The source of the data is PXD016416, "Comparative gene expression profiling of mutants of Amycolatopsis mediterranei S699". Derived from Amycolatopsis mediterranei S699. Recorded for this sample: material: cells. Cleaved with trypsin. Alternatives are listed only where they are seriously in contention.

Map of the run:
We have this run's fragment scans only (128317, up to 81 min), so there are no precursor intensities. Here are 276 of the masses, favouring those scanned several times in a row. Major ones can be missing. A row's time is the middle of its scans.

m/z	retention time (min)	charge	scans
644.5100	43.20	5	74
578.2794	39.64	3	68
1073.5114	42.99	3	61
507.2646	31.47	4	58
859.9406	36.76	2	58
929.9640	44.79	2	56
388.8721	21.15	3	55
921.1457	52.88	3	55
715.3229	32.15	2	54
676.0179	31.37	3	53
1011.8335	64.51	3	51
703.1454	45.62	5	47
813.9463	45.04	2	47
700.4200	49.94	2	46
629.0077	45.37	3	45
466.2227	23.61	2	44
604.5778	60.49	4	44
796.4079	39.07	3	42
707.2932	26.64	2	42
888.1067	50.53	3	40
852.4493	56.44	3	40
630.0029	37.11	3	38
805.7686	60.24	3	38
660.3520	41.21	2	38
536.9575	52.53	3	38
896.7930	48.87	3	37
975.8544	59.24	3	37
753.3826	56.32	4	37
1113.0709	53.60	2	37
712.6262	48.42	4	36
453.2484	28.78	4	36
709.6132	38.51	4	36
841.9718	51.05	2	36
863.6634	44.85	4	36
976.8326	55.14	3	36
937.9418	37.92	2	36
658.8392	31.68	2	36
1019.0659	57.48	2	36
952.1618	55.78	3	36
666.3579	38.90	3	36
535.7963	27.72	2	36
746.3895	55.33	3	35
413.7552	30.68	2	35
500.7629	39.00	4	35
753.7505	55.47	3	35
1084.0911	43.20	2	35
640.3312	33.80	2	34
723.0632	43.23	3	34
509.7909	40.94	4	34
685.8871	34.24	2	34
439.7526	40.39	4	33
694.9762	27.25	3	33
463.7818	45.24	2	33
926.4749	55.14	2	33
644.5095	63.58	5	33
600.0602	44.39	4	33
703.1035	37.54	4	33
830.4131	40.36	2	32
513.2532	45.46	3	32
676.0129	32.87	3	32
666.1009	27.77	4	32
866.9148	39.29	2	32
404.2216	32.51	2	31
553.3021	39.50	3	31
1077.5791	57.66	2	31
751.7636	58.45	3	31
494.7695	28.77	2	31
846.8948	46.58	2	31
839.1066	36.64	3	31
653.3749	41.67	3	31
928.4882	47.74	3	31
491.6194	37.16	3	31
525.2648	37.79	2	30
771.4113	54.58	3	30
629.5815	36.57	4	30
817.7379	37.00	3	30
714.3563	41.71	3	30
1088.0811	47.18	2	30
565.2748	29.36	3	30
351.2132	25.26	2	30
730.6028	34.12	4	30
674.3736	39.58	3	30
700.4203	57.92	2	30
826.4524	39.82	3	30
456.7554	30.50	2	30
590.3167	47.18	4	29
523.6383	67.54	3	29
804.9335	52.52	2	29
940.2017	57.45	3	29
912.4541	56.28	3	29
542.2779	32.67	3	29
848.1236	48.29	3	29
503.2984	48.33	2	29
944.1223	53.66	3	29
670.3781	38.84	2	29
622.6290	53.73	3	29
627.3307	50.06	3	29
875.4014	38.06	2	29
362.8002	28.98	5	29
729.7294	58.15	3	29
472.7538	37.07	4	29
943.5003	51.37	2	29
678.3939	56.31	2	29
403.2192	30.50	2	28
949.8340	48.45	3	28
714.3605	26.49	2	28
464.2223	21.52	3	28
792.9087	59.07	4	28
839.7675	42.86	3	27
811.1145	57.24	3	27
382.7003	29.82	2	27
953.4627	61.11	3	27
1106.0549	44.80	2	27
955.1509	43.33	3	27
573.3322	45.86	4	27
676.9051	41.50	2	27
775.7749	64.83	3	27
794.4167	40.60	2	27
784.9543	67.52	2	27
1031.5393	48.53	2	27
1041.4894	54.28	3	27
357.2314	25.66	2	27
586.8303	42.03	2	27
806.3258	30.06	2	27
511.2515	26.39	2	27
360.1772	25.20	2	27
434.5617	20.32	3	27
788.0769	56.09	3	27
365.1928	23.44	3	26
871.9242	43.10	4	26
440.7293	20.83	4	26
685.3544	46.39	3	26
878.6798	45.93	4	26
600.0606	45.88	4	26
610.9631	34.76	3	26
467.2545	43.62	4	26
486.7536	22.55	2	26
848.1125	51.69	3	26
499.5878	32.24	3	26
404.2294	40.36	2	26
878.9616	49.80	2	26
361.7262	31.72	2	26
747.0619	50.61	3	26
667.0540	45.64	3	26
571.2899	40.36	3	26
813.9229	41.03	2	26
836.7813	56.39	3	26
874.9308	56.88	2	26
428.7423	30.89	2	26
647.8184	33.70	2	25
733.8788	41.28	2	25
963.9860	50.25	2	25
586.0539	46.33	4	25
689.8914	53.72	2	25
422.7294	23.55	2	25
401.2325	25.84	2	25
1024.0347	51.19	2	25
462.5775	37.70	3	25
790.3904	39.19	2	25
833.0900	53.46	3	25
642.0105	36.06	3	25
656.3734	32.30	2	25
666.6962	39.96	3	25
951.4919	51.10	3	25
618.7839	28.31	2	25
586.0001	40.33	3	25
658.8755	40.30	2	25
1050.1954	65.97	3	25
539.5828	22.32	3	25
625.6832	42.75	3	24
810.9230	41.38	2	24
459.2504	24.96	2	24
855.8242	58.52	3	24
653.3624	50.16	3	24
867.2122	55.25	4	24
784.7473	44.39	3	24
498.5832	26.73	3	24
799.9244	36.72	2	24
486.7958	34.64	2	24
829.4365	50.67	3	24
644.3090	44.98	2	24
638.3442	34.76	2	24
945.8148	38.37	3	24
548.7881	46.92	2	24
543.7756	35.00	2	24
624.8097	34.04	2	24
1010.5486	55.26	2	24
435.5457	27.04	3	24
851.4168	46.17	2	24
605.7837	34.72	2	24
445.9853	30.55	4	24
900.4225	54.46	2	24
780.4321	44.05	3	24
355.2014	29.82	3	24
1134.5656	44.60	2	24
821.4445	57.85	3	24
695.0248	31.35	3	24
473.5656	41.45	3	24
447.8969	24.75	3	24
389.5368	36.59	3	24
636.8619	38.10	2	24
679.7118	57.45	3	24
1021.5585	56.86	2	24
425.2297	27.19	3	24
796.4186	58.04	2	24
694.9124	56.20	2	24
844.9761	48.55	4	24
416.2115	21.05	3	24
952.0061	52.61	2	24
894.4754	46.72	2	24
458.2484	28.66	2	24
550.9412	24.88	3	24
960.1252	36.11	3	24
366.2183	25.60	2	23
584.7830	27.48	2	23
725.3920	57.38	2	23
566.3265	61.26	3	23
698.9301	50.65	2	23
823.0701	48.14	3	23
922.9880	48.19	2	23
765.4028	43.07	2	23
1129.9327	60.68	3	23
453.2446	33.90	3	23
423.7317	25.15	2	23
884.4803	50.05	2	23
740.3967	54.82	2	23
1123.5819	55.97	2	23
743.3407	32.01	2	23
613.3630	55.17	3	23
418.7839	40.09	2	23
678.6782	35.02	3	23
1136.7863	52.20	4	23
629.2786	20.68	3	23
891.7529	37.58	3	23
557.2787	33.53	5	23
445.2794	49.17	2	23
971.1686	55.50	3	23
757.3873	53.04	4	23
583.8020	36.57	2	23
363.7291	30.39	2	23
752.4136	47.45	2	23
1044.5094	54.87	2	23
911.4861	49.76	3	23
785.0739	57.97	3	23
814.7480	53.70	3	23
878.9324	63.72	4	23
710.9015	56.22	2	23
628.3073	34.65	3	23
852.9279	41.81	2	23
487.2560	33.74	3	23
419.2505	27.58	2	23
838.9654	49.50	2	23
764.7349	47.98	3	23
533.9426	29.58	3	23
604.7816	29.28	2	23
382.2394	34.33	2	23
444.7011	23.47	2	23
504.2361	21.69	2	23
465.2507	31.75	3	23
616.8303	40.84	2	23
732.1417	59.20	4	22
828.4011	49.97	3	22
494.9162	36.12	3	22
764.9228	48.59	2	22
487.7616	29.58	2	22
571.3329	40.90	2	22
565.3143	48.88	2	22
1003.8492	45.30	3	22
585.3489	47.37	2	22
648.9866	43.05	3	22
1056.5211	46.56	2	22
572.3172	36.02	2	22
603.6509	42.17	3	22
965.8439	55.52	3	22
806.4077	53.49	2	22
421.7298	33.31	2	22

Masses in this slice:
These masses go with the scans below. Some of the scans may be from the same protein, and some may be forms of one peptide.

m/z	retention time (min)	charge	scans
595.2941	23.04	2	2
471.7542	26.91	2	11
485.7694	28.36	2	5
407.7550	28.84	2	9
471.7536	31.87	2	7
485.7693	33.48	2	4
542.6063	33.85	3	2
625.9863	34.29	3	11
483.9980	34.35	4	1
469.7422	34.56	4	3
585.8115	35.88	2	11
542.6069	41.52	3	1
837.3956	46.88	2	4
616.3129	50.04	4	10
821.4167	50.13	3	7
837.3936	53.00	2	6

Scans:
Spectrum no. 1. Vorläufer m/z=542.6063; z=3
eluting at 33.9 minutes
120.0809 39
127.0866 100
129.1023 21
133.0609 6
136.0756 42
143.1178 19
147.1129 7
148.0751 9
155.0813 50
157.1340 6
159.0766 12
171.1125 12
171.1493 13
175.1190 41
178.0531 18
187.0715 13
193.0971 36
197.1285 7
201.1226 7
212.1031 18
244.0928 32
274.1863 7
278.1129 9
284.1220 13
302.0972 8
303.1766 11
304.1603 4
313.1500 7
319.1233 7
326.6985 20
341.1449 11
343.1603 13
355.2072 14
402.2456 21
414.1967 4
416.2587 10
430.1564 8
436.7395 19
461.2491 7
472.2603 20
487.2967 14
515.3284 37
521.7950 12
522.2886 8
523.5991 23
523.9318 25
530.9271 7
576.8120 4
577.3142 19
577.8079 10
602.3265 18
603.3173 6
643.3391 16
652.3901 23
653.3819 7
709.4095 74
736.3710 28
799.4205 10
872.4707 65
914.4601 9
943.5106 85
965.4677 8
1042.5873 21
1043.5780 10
Interpretation: GPGEDQVAYGHLQVR
How sure: high, 99%
From: Fe-S cluster assembly protein SufD (RAM_14385, A0A9R0NVL4)
Peaks accounted for:
127.0866	a2
136.0756	immonium Y
143.1178	int VA-CO
155.0813	b2
159.0766	int GE-CO
171.1125	int VA
175.1190	y1
187.0715	int GE
212.1031	b3
244.0928	int DQ
274.1863	y2
284.1220	int PGE
302.0972	int GED
313.1500	a4
326.6985	y5²⁺
341.1449	b4
343.1603	int DQV
355.2072	y6²⁺
402.2456	y3
414.1967	int DQVA
430.1564	int GEDQ
436.7395	y7²⁺
472.2603	y8²⁺
515.3284	y4
521.7950	y9²⁺
523.5991	y14³⁺
523.9318	y14³⁺+i
577.3142	y10-NH3²⁺
643.3391	y11²⁺
652.3901	y5
709.4095	y6
736.3710	y13²⁺
872.4707	y7
943.5106	y8
1042.5873	y9

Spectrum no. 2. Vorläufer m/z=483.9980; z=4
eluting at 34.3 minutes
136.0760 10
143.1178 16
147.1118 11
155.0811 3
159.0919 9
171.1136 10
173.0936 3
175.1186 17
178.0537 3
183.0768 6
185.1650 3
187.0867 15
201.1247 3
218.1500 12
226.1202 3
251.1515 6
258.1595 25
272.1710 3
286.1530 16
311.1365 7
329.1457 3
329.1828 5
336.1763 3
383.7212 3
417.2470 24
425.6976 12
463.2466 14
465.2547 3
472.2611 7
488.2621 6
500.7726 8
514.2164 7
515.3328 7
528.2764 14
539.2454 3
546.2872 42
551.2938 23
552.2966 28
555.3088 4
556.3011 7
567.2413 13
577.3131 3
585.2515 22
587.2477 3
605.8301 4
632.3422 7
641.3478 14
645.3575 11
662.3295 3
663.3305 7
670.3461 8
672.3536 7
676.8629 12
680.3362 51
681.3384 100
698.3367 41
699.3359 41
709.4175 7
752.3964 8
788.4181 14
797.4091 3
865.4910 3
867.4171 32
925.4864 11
Interpretation: IHGPGEDQVAYGH(+57.02)LQVR
How sure: very low, 35%
From: Fe-S cluster assembly protein SufD (RAM_14385, A0A9R0NVL4), if the peptide is right
Peaks accounted for:
136.0760	immonium Y
175.1186	y1
251.1515	b2
383.7212	y6²⁺
465.2547	y7²⁺
500.7726	y8²⁺
515.3328	y4
663.3305	y11-NH3²⁺
709.4175	y5

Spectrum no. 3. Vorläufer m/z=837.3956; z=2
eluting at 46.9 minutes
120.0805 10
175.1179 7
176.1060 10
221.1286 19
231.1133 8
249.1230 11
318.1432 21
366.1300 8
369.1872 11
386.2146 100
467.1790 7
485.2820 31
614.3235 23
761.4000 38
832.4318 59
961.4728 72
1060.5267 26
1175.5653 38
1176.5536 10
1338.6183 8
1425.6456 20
Interpretation: FTSYDVEAFEVPGGR
How sure: high, 99%
From: Fe-S cluster assembly protein SufD (RAM_14385, A0A9R0NVL4)
Peaks accounted for:
120.0805	immonium F
175.1179	y1
221.1286	a2
231.1133	b2-H2O
249.1230	b2
318.1432	b3-H2O
366.1300	int SYD
369.1872	y4-NH3
386.2146	y4
467.1790	int TSYD
485.2820	y5
614.3235	y6
761.4000	y7
832.4318	y8
961.4728	y9
1060.5267	y10
1175.5653	y11
1338.6183	y12
1425.6456	y13

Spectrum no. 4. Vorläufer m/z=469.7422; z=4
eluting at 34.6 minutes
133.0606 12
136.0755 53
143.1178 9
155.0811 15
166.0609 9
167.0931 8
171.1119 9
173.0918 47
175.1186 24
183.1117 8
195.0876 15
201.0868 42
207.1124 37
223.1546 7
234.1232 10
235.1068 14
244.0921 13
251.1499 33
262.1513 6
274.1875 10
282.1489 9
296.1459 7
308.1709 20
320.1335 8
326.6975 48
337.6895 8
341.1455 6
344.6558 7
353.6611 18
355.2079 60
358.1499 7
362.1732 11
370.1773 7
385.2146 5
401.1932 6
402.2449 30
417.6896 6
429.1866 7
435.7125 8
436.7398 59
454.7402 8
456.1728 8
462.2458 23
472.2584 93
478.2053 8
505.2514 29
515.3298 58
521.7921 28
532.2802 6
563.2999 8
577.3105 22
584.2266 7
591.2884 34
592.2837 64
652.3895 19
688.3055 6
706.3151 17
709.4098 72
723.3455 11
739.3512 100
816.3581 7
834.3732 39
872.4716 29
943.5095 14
Compared with scan 1, this peptide measures about 250.14 Da heavier. Shared peaks include scan 1's y5²⁺, y6, y6²⁺, y7, y7²⁺, y8, y8²⁺ and y9²⁺. Shifted by that mass: scan 1's b3 to 462.2458 (b5 here), b4 to 591.2884 (b6 here).
Interpretation: IHGPGEDQVAYGHLQVR
How sure: high, 99%
From: Fe-S cluster assembly protein SufD (RAM_14385, A0A9R0NVL4)
Peaks accounted for:
136.0755	immonium Y
143.1178	int VA-CO
155.0811	int GP
167.0931	int HG-CO
171.1119	int VA
175.1186	y1
195.0876	int HG
207.1124	int AY-CO
223.1546	a2
235.1068	int AY
244.0921	int DQ
251.1499	b2
274.1875	y2
296.1459	b6²⁺
308.1709	b3
326.6975	y5²⁺
341.1455	int GPGE
344.6558	b7-H2O²⁺
353.6611	b7²⁺
355.2079	y6²⁺
358.1499	int YGH
385.2146	y3-NH3
402.2449	y3
417.6896	b8²⁺
429.1866	int AYGH
436.7398	y7²⁺
462.2458	b5
472.2584	y8²⁺
515.3298	y4
521.7921	y9²⁺
577.3105	y10-NH3²⁺
591.2884	b6
652.3895	y5
688.3055	b7-H2O
706.3151	b7
709.4098	y6
816.3581	b8-H2O
834.3732	b8
872.4716	y7
943.5095	y8

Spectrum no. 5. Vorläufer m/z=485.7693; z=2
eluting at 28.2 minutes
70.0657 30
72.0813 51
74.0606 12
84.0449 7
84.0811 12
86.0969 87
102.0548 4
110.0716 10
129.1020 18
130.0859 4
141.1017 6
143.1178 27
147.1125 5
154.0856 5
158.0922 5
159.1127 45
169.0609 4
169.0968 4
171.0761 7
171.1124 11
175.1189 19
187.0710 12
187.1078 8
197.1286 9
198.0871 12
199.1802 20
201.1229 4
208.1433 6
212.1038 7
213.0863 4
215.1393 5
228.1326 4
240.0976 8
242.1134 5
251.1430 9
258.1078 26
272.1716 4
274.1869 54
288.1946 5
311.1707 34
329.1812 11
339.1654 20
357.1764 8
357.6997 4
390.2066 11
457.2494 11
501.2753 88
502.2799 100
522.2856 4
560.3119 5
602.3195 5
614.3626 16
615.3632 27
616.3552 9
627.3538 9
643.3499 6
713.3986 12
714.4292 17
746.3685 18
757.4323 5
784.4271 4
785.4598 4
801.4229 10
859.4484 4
Interpretation: EGAVIPAASR
How sure: high, 99%
From: Fe-S cluster assembly protein SufD (RAM_14385, A0A9R0NVL4)
Peaks accounted for:
70.0657	immonium P
72.0813	immonium V
84.0449	immonium E-H2O
86.0969	immonium L/I
102.0548	a1
158.0922	y1-NH3
169.0609	b2-H2O
175.1189	y1
187.0710	b2
228.1326	int GAV
240.0976	b3-H2O
251.1430	y5²⁺
258.1078	b3
329.1812	a4
339.1654	b4-H2O
357.1764	b4
501.2753	y5
614.3626	y6

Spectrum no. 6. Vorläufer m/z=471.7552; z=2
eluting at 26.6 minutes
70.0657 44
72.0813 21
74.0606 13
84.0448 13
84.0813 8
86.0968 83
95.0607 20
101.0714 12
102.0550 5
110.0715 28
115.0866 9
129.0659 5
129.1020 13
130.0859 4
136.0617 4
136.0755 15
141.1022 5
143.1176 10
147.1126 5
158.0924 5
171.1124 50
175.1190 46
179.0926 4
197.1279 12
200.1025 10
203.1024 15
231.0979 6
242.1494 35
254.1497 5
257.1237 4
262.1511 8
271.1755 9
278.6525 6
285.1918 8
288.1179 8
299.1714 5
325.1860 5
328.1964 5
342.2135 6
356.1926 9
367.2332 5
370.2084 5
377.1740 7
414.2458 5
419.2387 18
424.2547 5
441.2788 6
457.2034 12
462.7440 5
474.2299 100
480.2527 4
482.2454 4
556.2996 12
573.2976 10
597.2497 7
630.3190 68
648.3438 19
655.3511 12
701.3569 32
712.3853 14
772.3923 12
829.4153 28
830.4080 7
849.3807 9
Interpretation: LGAAGVPSDR
How sure: high, 99%
From: Fe-S cluster assembly protein SufD (RAM_14385, A0A9R0NVL4)
Peaks accounted for:
70.0657	immonium P
72.0813	immonium V
86.0968	immonium L/I
101.0714	int GA-CO
129.0659	int GA
143.1176	a2
158.0924	y1-NH3
171.1124	b2
175.1190	y1
197.1279	int VP
200.1025	int GAA
242.1494	b3
254.1497	int GVP
257.1237	int GAAG
299.1714	int AAGV
325.1860	int AGVP
342.2135	a5
370.2084	b5
377.1740	y3
457.2034	y4-NH3
462.7440	p-H2O²⁺
474.2299	y4
573.2976	y5
630.3190	y6
701.3569	y7
772.3923	y8
829.4153	y9

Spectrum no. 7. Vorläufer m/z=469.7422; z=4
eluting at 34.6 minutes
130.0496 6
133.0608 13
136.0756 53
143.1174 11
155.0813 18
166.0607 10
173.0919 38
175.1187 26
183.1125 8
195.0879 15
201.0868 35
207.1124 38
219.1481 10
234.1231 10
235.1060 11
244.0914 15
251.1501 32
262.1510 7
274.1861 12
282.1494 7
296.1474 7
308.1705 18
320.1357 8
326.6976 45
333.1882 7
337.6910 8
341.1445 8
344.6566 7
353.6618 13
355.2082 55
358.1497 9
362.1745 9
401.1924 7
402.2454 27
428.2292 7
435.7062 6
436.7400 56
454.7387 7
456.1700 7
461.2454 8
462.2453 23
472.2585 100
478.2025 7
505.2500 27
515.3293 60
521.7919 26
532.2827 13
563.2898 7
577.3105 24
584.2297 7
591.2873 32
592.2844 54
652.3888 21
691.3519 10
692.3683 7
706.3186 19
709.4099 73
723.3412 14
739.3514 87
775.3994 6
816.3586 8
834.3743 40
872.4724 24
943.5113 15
The same precursor as scan 4 and at about the same time. Recurring here: scan 4's y5²⁺, y6, y6²⁺, y7, y7²⁺, y8, y8²⁺ and y9²⁺.
Interpretation: IHGPGEDQVAYGHLQVR
How sure: high, 99%
From: Fe-S cluster assembly protein SufD (RAM_14385, A0A9R0NVL4)
Peaks accounted for:
136.0756	immonium Y
155.0813	int GP
175.1187	y1
195.0879	int HG
207.1124	int AY-CO
235.1060	int AY
244.0914	int DQ
251.1501	b2
274.1861	y2
296.1474	b6²⁺
308.1705	b3
326.6976	y5²⁺
341.1445	int GPGE
344.6566	b7-H2O²⁺
353.6618	b7²⁺
355.2082	y6²⁺
358.1497	int YGH
402.2454	y3
428.2292	y7-NH3²⁺
436.7400	y7²⁺
462.2453	b5
472.2585	y8²⁺
515.3293	y4
521.7919	y9²⁺
563.2898	a6
577.3105	y10-NH3²⁺
591.2873	b6
652.3888	y5
706.3186	b7
709.4099	y6
816.3586	b8-H2O
834.3743	b8
872.4724	y7
943.5113	y8

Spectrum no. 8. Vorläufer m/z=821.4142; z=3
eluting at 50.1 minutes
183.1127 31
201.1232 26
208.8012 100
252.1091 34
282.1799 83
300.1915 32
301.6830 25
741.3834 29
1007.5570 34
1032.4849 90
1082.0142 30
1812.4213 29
Interpretation: VTVVSVQDWADDAVHVSEQHLK
How sure: low, 60%
From: Fe-S cluster assembly protein SufD (RAM_14385, A0A9R0NVL4), if the peptide is right
Peaks accounted for:
183.1127	b2-H2O
201.1232	b2
282.1799	b3-H2O
300.1915	b3
741.3834	y6
1032.4849	y18²⁺
1082.0142	y19²⁺

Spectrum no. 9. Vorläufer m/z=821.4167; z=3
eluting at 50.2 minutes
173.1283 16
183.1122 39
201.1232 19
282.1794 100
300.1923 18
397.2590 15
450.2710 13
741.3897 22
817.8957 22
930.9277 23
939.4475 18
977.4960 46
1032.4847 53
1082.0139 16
Interpretation: VTVVSVQDWADDAVHVSEQHLK
How sure: fairly high, 90%
From: Fe-S cluster assembly protein SufD (RAM_14385, A0A9R0NVL4)
Peaks accounted for:
173.1283	a2
183.1122	b2-H2O
201.1232	b2
282.1794	b3-H2O
300.1923	b3
397.2590	y3
741.3897	y6
817.8957	y14²⁺
930.9277	y16-NH3²⁺
939.4475	y16²⁺
1032.4847	y18²⁺
1082.0139	y19²⁺

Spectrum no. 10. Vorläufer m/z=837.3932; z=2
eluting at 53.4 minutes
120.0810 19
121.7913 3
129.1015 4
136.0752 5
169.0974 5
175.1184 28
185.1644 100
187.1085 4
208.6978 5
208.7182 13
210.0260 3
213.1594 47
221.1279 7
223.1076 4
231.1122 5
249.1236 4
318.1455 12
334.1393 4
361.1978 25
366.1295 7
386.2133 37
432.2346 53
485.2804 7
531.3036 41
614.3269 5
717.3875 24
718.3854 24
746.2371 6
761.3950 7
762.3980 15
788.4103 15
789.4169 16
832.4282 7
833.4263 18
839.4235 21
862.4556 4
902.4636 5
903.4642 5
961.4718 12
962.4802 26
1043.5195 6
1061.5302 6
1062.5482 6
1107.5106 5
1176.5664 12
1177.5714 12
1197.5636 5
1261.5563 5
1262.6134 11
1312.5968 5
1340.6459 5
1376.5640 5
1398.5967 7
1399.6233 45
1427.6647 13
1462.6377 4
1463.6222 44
Same precursor as scan 3, but 7 min later. Recurring here: that scan's b2, y1, y4, y5, y6, y7, y8 and y9.
Interpretation: FTSYDVEAFEVPGGR
How sure: high, 99%
From: Fe-S cluster assembly protein SufD (RAM_14385, A0A9R0NVL4)
Peaks accounted for:
120.0810	immonium F
136.0752	immonium Y
175.1184	y1
221.1279	a2
231.1122	b2-H2O
249.1236	b2
318.1455	b3-H2O
386.2133	y4
485.2804	y5
614.3269	y6
761.3950	y7
832.4282	y8
961.4718	y9
1043.5195	y10-NH3

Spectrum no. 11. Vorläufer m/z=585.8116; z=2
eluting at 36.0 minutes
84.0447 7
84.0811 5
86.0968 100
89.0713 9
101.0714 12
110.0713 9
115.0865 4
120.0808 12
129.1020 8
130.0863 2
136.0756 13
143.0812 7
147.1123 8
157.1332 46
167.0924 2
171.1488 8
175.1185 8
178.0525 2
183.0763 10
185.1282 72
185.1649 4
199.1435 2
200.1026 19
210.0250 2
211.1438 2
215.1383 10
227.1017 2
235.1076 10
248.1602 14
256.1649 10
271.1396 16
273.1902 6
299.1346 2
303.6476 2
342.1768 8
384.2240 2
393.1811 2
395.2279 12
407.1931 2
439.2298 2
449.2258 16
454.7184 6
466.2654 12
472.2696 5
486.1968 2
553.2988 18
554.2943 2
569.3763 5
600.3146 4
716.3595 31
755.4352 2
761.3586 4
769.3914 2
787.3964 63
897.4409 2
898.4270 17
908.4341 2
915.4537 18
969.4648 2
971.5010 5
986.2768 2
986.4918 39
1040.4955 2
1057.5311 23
Interpretation: IAAQAYSAFTK
How sure: high, 99%
From: Fe-S cluster assembly protein SufD (RAM_14385, A0A9R0NVL4)
Peaks accounted for:
84.0447	immonium Q-NH3
84.0811	immonium K-NH3
86.0968	immonium L/I
101.0714	immonium Q
115.0865	int AA-CO
120.0808	immonium F
129.1020	y1-H2O
130.0863	y1-NH3
136.0756	immonium Y
143.0812	int AA
147.1123	y1
157.1332	a2
185.1282	b2
200.1026	int AQ
235.1076	int AY
248.1602	y2
256.1649	b3
271.1396	int AAQ
342.1768	int AAQA
384.2240	b4
395.2279	y3
407.1931	int SAFT
449.2258	y8-H2O²⁺
466.2654	y4
553.2988	y5
600.3146	b6-H2O
716.3595	y6
769.3914	y7-H2O
787.3964	y7
897.4409	y8-H2O
898.4270	y8-NH3
915.4537	y8
969.4648	y9-NH3
986.4918	y9
1040.4955	y10-NH3
1057.5311	y10

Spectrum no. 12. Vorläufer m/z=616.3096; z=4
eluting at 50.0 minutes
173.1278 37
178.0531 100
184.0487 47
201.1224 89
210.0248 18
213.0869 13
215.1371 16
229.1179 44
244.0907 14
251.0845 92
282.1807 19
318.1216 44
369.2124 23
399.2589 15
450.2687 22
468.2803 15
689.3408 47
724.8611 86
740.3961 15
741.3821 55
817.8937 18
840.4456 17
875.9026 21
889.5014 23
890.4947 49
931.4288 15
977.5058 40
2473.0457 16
The same neutral mass as scan 9, in a different charge state and at about the same time. The peaks in common include that scan's b2, y6 and y14²⁺.
Interpretation: VTVVSVQDWADDAVHVSEQHLK
How sure: fairly high, 90%
From: Fe-S cluster assembly protein SufD (RAM_14385, A0A9R0NVL4)
Peaks accounted for:
173.1278	a2
201.1224	b2
244.0907	int QD
282.1807	b3-H2O
399.2589	b4
468.2803	b5-H2O
689.3408	y12²⁺
724.8611	y13²⁺
741.3821	y6
817.8937	y14²⁺
840.4456	y7
977.5058	y8

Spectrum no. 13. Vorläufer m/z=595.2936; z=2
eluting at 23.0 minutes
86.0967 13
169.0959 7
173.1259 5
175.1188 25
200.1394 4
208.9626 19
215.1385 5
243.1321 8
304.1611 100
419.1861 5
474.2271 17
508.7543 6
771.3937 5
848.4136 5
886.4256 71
Interpretation: IETVGRDDER
How sure: fairly high, 90%
From: Fe-S cluster assembly protein SufD (RAM_14385, A0A9R0NVL4)
Peaks accounted for:
86.0967	immonium L/I
175.1188	y1
215.1385	a2
243.1321	b2
304.1611	y2
419.1861	y3
474.2271	y8²⁺
771.3937	b7
886.4256	b8

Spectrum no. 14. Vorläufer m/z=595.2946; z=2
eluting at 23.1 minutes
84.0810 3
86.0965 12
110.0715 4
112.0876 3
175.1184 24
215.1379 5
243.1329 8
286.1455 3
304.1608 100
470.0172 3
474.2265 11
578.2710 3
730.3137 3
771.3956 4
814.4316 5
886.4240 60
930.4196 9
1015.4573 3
Same precursor as scan 13 and at about the same time. Recurring here: scan 13's b2, b7, b8, y1, y2 and y8²⁺.
Interpretation: IETVGRDDER
How sure: fairly high, 90%
From: Fe-S cluster assembly protein SufD (RAM_14385, A0A9R0NVL4)
Peaks accounted for:
86.0965	immonium L/I
112.0876	immonium R-NH3
175.1184	y1
215.1379	a2
243.1329	b2
304.1608	y2
474.2265	y8²⁺
730.3137	y6-NH3
771.3956	b7
886.4240	b8
930.4196	y8-NH3
1015.4573	b9

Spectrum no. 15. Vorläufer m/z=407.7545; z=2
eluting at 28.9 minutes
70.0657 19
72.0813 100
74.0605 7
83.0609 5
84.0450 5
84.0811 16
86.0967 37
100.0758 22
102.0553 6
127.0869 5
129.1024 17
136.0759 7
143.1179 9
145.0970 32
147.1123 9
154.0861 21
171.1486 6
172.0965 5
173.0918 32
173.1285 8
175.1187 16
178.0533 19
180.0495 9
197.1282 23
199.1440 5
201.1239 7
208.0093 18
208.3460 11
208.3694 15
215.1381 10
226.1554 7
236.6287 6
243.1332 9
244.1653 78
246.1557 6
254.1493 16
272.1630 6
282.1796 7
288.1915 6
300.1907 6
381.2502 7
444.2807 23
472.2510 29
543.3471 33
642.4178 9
Interpretation: ATVVTVPK
How sure: high, 99%
From: Fe-S cluster assembly protein SufD (RAM_14385, A0A9R0NVL4)
Peaks accounted for:
70.0657	immonium P
72.0813	immonium V
74.0605	immonium T
84.0811	immonium K-NH3
129.1024	y1-H2O
145.0970	a2
147.1123	y1
171.1486	int VV-CO
173.0918	b2
173.1285	int TV-CO
197.1282	int VP
199.1440	int VV
201.1239	int TV
226.1554	y2-H2O
244.1653	y2
254.1493	b3-H2O
272.1630	b3
282.1796	int TVV-H2O
300.1907	int TVV
444.2807	y4
543.3471	y5
642.4178	y6

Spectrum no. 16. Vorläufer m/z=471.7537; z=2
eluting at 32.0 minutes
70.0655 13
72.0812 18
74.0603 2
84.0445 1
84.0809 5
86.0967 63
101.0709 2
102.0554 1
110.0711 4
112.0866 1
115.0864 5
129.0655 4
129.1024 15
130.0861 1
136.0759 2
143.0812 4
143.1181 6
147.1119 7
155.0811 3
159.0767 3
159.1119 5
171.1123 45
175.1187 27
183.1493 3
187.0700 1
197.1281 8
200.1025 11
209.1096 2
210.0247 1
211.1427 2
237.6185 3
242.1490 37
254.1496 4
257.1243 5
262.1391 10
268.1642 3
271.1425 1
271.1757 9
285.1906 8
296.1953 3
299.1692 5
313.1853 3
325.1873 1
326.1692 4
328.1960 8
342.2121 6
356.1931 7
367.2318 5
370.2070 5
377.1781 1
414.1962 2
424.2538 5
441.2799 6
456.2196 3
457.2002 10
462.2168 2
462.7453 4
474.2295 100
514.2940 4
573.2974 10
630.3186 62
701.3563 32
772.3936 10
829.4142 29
The same precursor as scan 6, but 5 min later. The peaks in common include that scan's y1, y3, y4, y5, y6, y7, y8 and y9.
Interpretation: LGAAGVPSDR
How sure: high, 99%
From: Fe-S cluster assembly protein SufD (RAM_14385, A0A9R0NVL4)
Peaks accounted for:
70.0655	immonium P
72.0812	immonium V
86.0967	immonium L/I
101.0709	int GA-CO
112.0866	immonium R-NH3
115.0864	int AA-CO
129.0655	int GA
143.0812	int AA
143.1181	a2
171.1123	b2
175.1187	y1
197.1281	int VP
200.1025	int GAA
242.1490	b3
254.1496	int GVP
257.1243	int GAAG
285.1906	a4
299.1692	int AAGV
313.1853	b4
325.1873	int AGVP
342.2121	a5
370.2070	b5
377.1781	y3
456.2196	y4-H2O
457.2002	y4-NH3
462.7453	p-H2O²⁺
474.2295	y4
573.2974	y5
630.3186	y6
701.3563	y7
772.3936	y8
829.4142	y9

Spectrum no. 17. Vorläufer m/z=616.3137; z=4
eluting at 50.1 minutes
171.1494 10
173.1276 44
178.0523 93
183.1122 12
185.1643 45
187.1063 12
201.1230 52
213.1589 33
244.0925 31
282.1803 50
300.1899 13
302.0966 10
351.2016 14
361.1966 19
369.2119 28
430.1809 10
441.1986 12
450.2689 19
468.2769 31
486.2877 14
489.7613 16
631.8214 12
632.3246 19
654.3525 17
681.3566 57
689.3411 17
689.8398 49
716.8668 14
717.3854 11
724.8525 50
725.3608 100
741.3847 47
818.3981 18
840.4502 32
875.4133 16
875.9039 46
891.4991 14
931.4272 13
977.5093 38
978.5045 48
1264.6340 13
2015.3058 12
The same neutral mass as scan 9, at another charge and at about the same time. Recurring here: scan 9's b2, b3 and y6.
Interpretation: VTVVSVQDWADDAVHVSEQHLK
How sure: high, 99%
From: Fe-S cluster assembly protein SufD (RAM_14385, A0A9R0NVL4)
Peaks accounted for:
173.1276	a2
183.1122	b2-H2O
201.1230	b2
282.1803	b3-H2O
300.1899	b3
302.0966	int ADD
468.2769	b5-H2O
486.2877	b5
631.8214	y11²⁺
654.3525	y5
689.3411	y12²⁺
724.8525	y13²⁺
741.3847	y6
840.4502	y7
875.4133	y15²⁺
977.5093	y8

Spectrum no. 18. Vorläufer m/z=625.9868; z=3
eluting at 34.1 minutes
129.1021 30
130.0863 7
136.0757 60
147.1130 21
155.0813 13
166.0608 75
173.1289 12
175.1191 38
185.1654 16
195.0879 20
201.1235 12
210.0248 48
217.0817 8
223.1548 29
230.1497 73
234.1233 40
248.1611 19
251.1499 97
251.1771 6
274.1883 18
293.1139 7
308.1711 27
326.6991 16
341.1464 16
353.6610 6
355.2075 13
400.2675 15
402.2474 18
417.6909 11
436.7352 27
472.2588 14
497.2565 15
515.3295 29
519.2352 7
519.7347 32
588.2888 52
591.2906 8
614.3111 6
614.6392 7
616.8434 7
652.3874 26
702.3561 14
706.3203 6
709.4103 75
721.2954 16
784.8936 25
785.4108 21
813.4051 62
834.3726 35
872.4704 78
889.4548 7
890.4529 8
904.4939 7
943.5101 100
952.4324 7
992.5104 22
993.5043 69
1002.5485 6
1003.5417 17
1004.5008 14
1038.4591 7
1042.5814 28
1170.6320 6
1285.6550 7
The same neutral mass as scan 4, in a different charge state and at about the same time. The peaks in common include that scan's y5, y5²⁺, y6, y6²⁺, y7, y7²⁺, y8 and y8²⁺.
Interpretation: IHGPGEDQVAYGHLQVR
How sure: high, 99%
From: Fe-S cluster assembly protein SufD (RAM_14385, A0A9R0NVL4)
Peaks accounted for:
136.0757	immonium Y
155.0813	int GP
175.1191	y1
195.0879	int HG
223.1548	a2
251.1499	b2
274.1883	y2
308.1711	b3
326.6991	y5²⁺
341.1464	int GPGE
353.6610	b7²⁺
355.2075	y6²⁺
402.2474	y3
417.6909	b8²⁺
436.7352	y7²⁺
472.2588	y8²⁺
515.3295	y4
588.2888	y16³⁺
591.2906	b6
652.3874	y5
706.3203	b7
709.4103	y6
784.8936	y14²⁺
813.4051	y15²⁺
834.3726	b8
872.4704	y7
943.5101	y8
1042.5814	y9
1170.6320	y10
1285.6550	y11

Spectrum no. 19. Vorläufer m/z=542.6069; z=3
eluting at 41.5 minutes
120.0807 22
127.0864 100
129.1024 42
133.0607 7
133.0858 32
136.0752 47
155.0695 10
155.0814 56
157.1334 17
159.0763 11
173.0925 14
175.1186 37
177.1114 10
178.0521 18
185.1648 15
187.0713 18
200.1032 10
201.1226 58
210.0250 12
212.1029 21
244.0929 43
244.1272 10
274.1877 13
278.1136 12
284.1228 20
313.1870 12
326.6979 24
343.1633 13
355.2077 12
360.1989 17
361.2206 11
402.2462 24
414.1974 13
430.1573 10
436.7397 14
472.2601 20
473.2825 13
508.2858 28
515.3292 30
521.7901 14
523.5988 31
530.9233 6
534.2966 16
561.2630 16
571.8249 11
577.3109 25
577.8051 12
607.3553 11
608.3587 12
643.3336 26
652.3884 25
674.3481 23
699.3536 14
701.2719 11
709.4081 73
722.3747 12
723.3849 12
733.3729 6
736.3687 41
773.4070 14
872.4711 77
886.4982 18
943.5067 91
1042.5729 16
Same precursor as scan 1, but 8 min later. Recurring here: that scan's y7²⁺, y8, y8²⁺, y9, y9²⁺, y11²⁺, y13²⁺ and y14³⁺.
Interpretation: GPGEDQVAYGHLQVR
How sure: high, 99%
From: Fe-S cluster assembly protein SufD (RAM_14385, A0A9R0NVL4)
Peaks accounted for:
127.0864	a2
136.0752	immonium Y
155.0814	b2
159.0763	int GE-CO
175.1186	y1
187.0713	int GE
212.1029	b3
244.0929	int DQ
274.1877	y2
284.1228	int PGE
326.6979	y5²⁺
343.1633	int DQV
355.2077	y6²⁺
402.2462	y3
414.1974	int DQVA
430.1573	int GEDQ
436.7397	y7²⁺
472.2601	y8²⁺
515.3292	y4
521.7901	y9²⁺
523.5988	y14³⁺
577.3109	y10-NH3²⁺
643.3336	y11²⁺
652.3884	y5
709.4081	y6
736.3687	y13²⁺
872.4711	y7
943.5067	y8
1042.5729	y9

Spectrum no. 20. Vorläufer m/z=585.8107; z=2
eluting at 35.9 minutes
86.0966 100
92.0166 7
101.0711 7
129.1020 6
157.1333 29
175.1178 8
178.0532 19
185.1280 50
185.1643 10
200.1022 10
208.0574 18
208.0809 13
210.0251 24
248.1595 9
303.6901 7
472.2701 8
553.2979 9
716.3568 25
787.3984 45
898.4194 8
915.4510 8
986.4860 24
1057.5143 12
The same precursor as scan 11 and at about the same time. The peaks in common include that scan's b2, y2, y5, y6, y7, y8, y9 and y10.
Interpretation: IAAQAYSAFTK
How sure: high, 99%
From: Fe-S cluster assembly protein SufD (RAM_14385, A0A9R0NVL4)
Peaks accounted for:
86.0966	immonium L/I
101.0711	immonium Q
129.1020	y1-H2O
157.1333	a2
185.1280	b2
200.1022	int AQ
248.1595	y2
553.2979	y5
716.3568	y6
787.3984	y7
898.4194	y8-NH3
915.4510	y8
986.4860	y9
1057.5143	y10

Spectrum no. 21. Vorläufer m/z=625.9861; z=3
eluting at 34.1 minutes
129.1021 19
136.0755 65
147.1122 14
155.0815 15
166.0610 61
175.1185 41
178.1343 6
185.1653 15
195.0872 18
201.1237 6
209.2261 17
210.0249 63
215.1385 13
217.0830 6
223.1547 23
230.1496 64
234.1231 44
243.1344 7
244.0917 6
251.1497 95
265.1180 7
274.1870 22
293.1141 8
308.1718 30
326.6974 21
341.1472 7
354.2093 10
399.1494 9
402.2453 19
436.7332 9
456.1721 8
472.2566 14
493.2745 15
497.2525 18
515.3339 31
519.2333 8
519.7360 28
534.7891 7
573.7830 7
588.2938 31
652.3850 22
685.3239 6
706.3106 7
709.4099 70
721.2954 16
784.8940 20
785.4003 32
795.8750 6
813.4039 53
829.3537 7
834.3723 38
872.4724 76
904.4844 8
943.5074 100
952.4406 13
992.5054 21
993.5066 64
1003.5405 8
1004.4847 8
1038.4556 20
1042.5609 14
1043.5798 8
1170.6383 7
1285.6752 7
Same precursor as scan 18 and at about the same time. The peaks in common include that scan's y7, y8, y8²⁺, y10, y11, y14²⁺, y15²⁺ and y16³⁺.
Interpretation: IHGPGEDQVAYGHLQVR
How sure: high, 99%
From: Fe-S cluster assembly protein SufD (RAM_14385, A0A9R0NVL4)
Peaks accounted for:
136.0755	immonium Y
155.0815	int GP
175.1185	y1
195.0872	int HG
223.1547	a2
244.0917	int DQ
251.1497	b2
274.1870	y2
308.1718	b3
326.6974	y5²⁺
341.1472	int GPGE
399.1494	int PGED
402.2453	y3
472.2566	y8²⁺
515.3339	y4
588.2938	y16³⁺
652.3850	y5
706.3106	b7
709.4099	y6
784.8940	y14²⁺
785.4003	y14²⁺+i
813.4039	y15²⁺
834.3723	b8
872.4724	y7
943.5074	y8
1004.4847	b10
1170.6383	y10
1285.6752	y11

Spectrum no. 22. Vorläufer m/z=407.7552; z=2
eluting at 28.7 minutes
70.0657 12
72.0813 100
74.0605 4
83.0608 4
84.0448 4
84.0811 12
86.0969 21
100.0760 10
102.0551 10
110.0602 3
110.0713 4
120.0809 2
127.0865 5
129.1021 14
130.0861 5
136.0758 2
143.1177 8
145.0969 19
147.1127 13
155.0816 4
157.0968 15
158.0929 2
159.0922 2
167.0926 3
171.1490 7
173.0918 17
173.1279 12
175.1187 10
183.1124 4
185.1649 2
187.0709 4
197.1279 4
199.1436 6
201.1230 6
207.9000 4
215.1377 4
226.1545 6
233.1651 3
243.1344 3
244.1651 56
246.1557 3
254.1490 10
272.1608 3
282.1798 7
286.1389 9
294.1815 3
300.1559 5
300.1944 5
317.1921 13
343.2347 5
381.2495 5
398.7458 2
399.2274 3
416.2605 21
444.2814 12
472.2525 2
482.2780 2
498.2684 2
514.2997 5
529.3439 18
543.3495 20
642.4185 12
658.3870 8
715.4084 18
Same precursor as scan 15 and at about the same time. Shared peaks include that scan's b2, b3, y1, y2, y4, y5 and y6.
Interpretation: ATVVTVPK
How sure: high, 99%
From: Fe-S cluster assembly protein SufD (RAM_14385, A0A9R0NVL4)
Peaks accounted for:
70.0657	immonium P
72.0813	immonium V
74.0605	immonium T
84.0811	immonium K-NH3
129.1021	y1-H2O
130.0861	y1-NH3
145.0969	a2
147.1127	y1
155.0816	b2-H2O
171.1490	int VV-CO
173.0918	b2
173.1279	int TV-CO
183.1124	int TV-H2O
197.1279	int VP
199.1436	int VV
201.1230	int TV
226.1545	y2-H2O
244.1651	y2
254.1490	b3-H2O
272.1608	b3
282.1798	int TVV-H2O
300.1944	int TVV
343.2347	y3
398.7458	p-H2O²⁺
444.2814	y4
543.3495	y5
642.4185	y6
Probable second peptide in the scan: VGELVAAR, 2+, precursor 407.74. Ions: b2 157.0968, y1 175.1187, y2 246.1557, b3 286.1389, y3 317.1921, y4 416.2605, y5 529.3439, y6 658.3870, y7 715.4084

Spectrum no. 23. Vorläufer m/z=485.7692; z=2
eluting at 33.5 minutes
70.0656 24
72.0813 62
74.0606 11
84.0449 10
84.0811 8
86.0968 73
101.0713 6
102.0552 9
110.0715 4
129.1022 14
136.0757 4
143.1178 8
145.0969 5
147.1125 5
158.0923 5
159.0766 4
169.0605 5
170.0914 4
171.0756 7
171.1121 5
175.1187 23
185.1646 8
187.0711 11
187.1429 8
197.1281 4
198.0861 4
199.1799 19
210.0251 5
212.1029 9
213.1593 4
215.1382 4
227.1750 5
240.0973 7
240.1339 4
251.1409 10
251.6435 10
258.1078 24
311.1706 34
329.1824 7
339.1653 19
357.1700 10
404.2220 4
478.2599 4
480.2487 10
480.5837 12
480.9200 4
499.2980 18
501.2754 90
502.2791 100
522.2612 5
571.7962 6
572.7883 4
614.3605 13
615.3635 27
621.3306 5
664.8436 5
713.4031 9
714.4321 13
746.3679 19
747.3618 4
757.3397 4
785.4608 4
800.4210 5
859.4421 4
The same precursor as scan 5, but 5 min later. Recurring here: that scan's b2, b3, b4, y1, y5, y5²⁺ and y6.
Interpretation: EGAVIPAASR
How sure: high, 99%
From: Fe-S cluster assembly protein SufD (RAM_14385, A0A9R0NVL4)
Peaks accounted for:
70.0656	immonium P
72.0813	immonium V
84.0449	immonium E-H2O
86.0968	immonium L/I
102.0552	a1
143.1178	int AV-CO
158.0923	y1-NH3
159.0766	a2
169.0605	b2-H2O
171.1121	int AV
175.1187	y1
185.1646	int VI-CO
187.0711	b2
213.1593	int VI
240.0973	b3-H2O
240.1339	int PAA
251.1409	y5²⁺
258.1078	b3
329.1824	a4
339.1653	b4-H2O
357.1700	b4
404.2220	y4
501.2754	y5
614.3605	y6

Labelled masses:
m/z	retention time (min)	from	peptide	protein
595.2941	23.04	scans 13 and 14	IETVGRDDER	Fe-S cluster assembly protein SufD (A0A9R0NVL4)
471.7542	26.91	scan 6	LGAAGVPSDR	Fe-S cluster assembly protein SufD (A0A9R0NVL4)
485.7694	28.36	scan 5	EGAVIPAASR	Fe-S cluster assembly protein SufD (A0A9R0NVL4)
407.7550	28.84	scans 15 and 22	ATVVTVPK	Fe-S cluster assembly protein SufD (A0A9R0NVL4)
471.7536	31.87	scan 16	LGAAGVPSDR	Fe-S cluster assembly protein SufD (A0A9R0NVL4)
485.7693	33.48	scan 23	EGAVIPAASR	Fe-S cluster assembly protein SufD (A0A9R0NVL4)
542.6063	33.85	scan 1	GPGEDQVAYGHLQVR	Fe-S cluster assembly protein SufD (A0A9R0NVL4)
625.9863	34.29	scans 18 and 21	IHGPGEDQVAYGHLQVR	Fe-S cluster assembly protein SufD (A0A9R0NVL4)
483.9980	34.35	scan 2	IHGPGEDQVAYGH(+57.02)LQVR (only a guess)	Fe-S cluster assembly protein SufD (A0A9R0NVL4), if the peptide is right
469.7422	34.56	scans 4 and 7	IHGPGEDQVAYGHLQVR	Fe-S cluster assembly protein SufD (A0A9R0NVL4)
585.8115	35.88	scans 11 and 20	IAAQAYSAFTK	Fe-S cluster assembly protein SufD (A0A9R0NVL4)
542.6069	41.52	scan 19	GPGEDQVAYGHLQVR	Fe-S cluster assembly protein SufD (A0A9R0NVL4)
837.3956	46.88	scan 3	FTSYDVEAFEVPGGR	Fe-S cluster assembly protein SufD (A0A9R0NVL4)
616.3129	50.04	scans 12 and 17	VTVVSVQDWADDAVHVSEQHLK	Fe-S cluster assembly protein SufD (A0A9R0NVL4)
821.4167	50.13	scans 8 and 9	VTVVSVQDWADDAVHVSEQHLK	Fe-S cluster assembly protein SufD (A0A9R0NVL4)
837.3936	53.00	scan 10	FTSYDVEAFEVPGGR	Fe-S cluster assembly protein SufD (A0A9R0NVL4)

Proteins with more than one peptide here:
- Scans 1, 3, 4, 5, 6, 7, 9, 10, 11, 12, 13, 14, 15, 16, 17, 18, 19, 20, 21, 22 and 23: 9 peptides of Fe-S cluster assembly protein SufD (RAM_14385, A0A9R0NVL4). These scans cover residues 14-23, 27-41, 79-117, 129-145 and 178-199 of its 390 residues. Scans 2 and 8 may belong here too.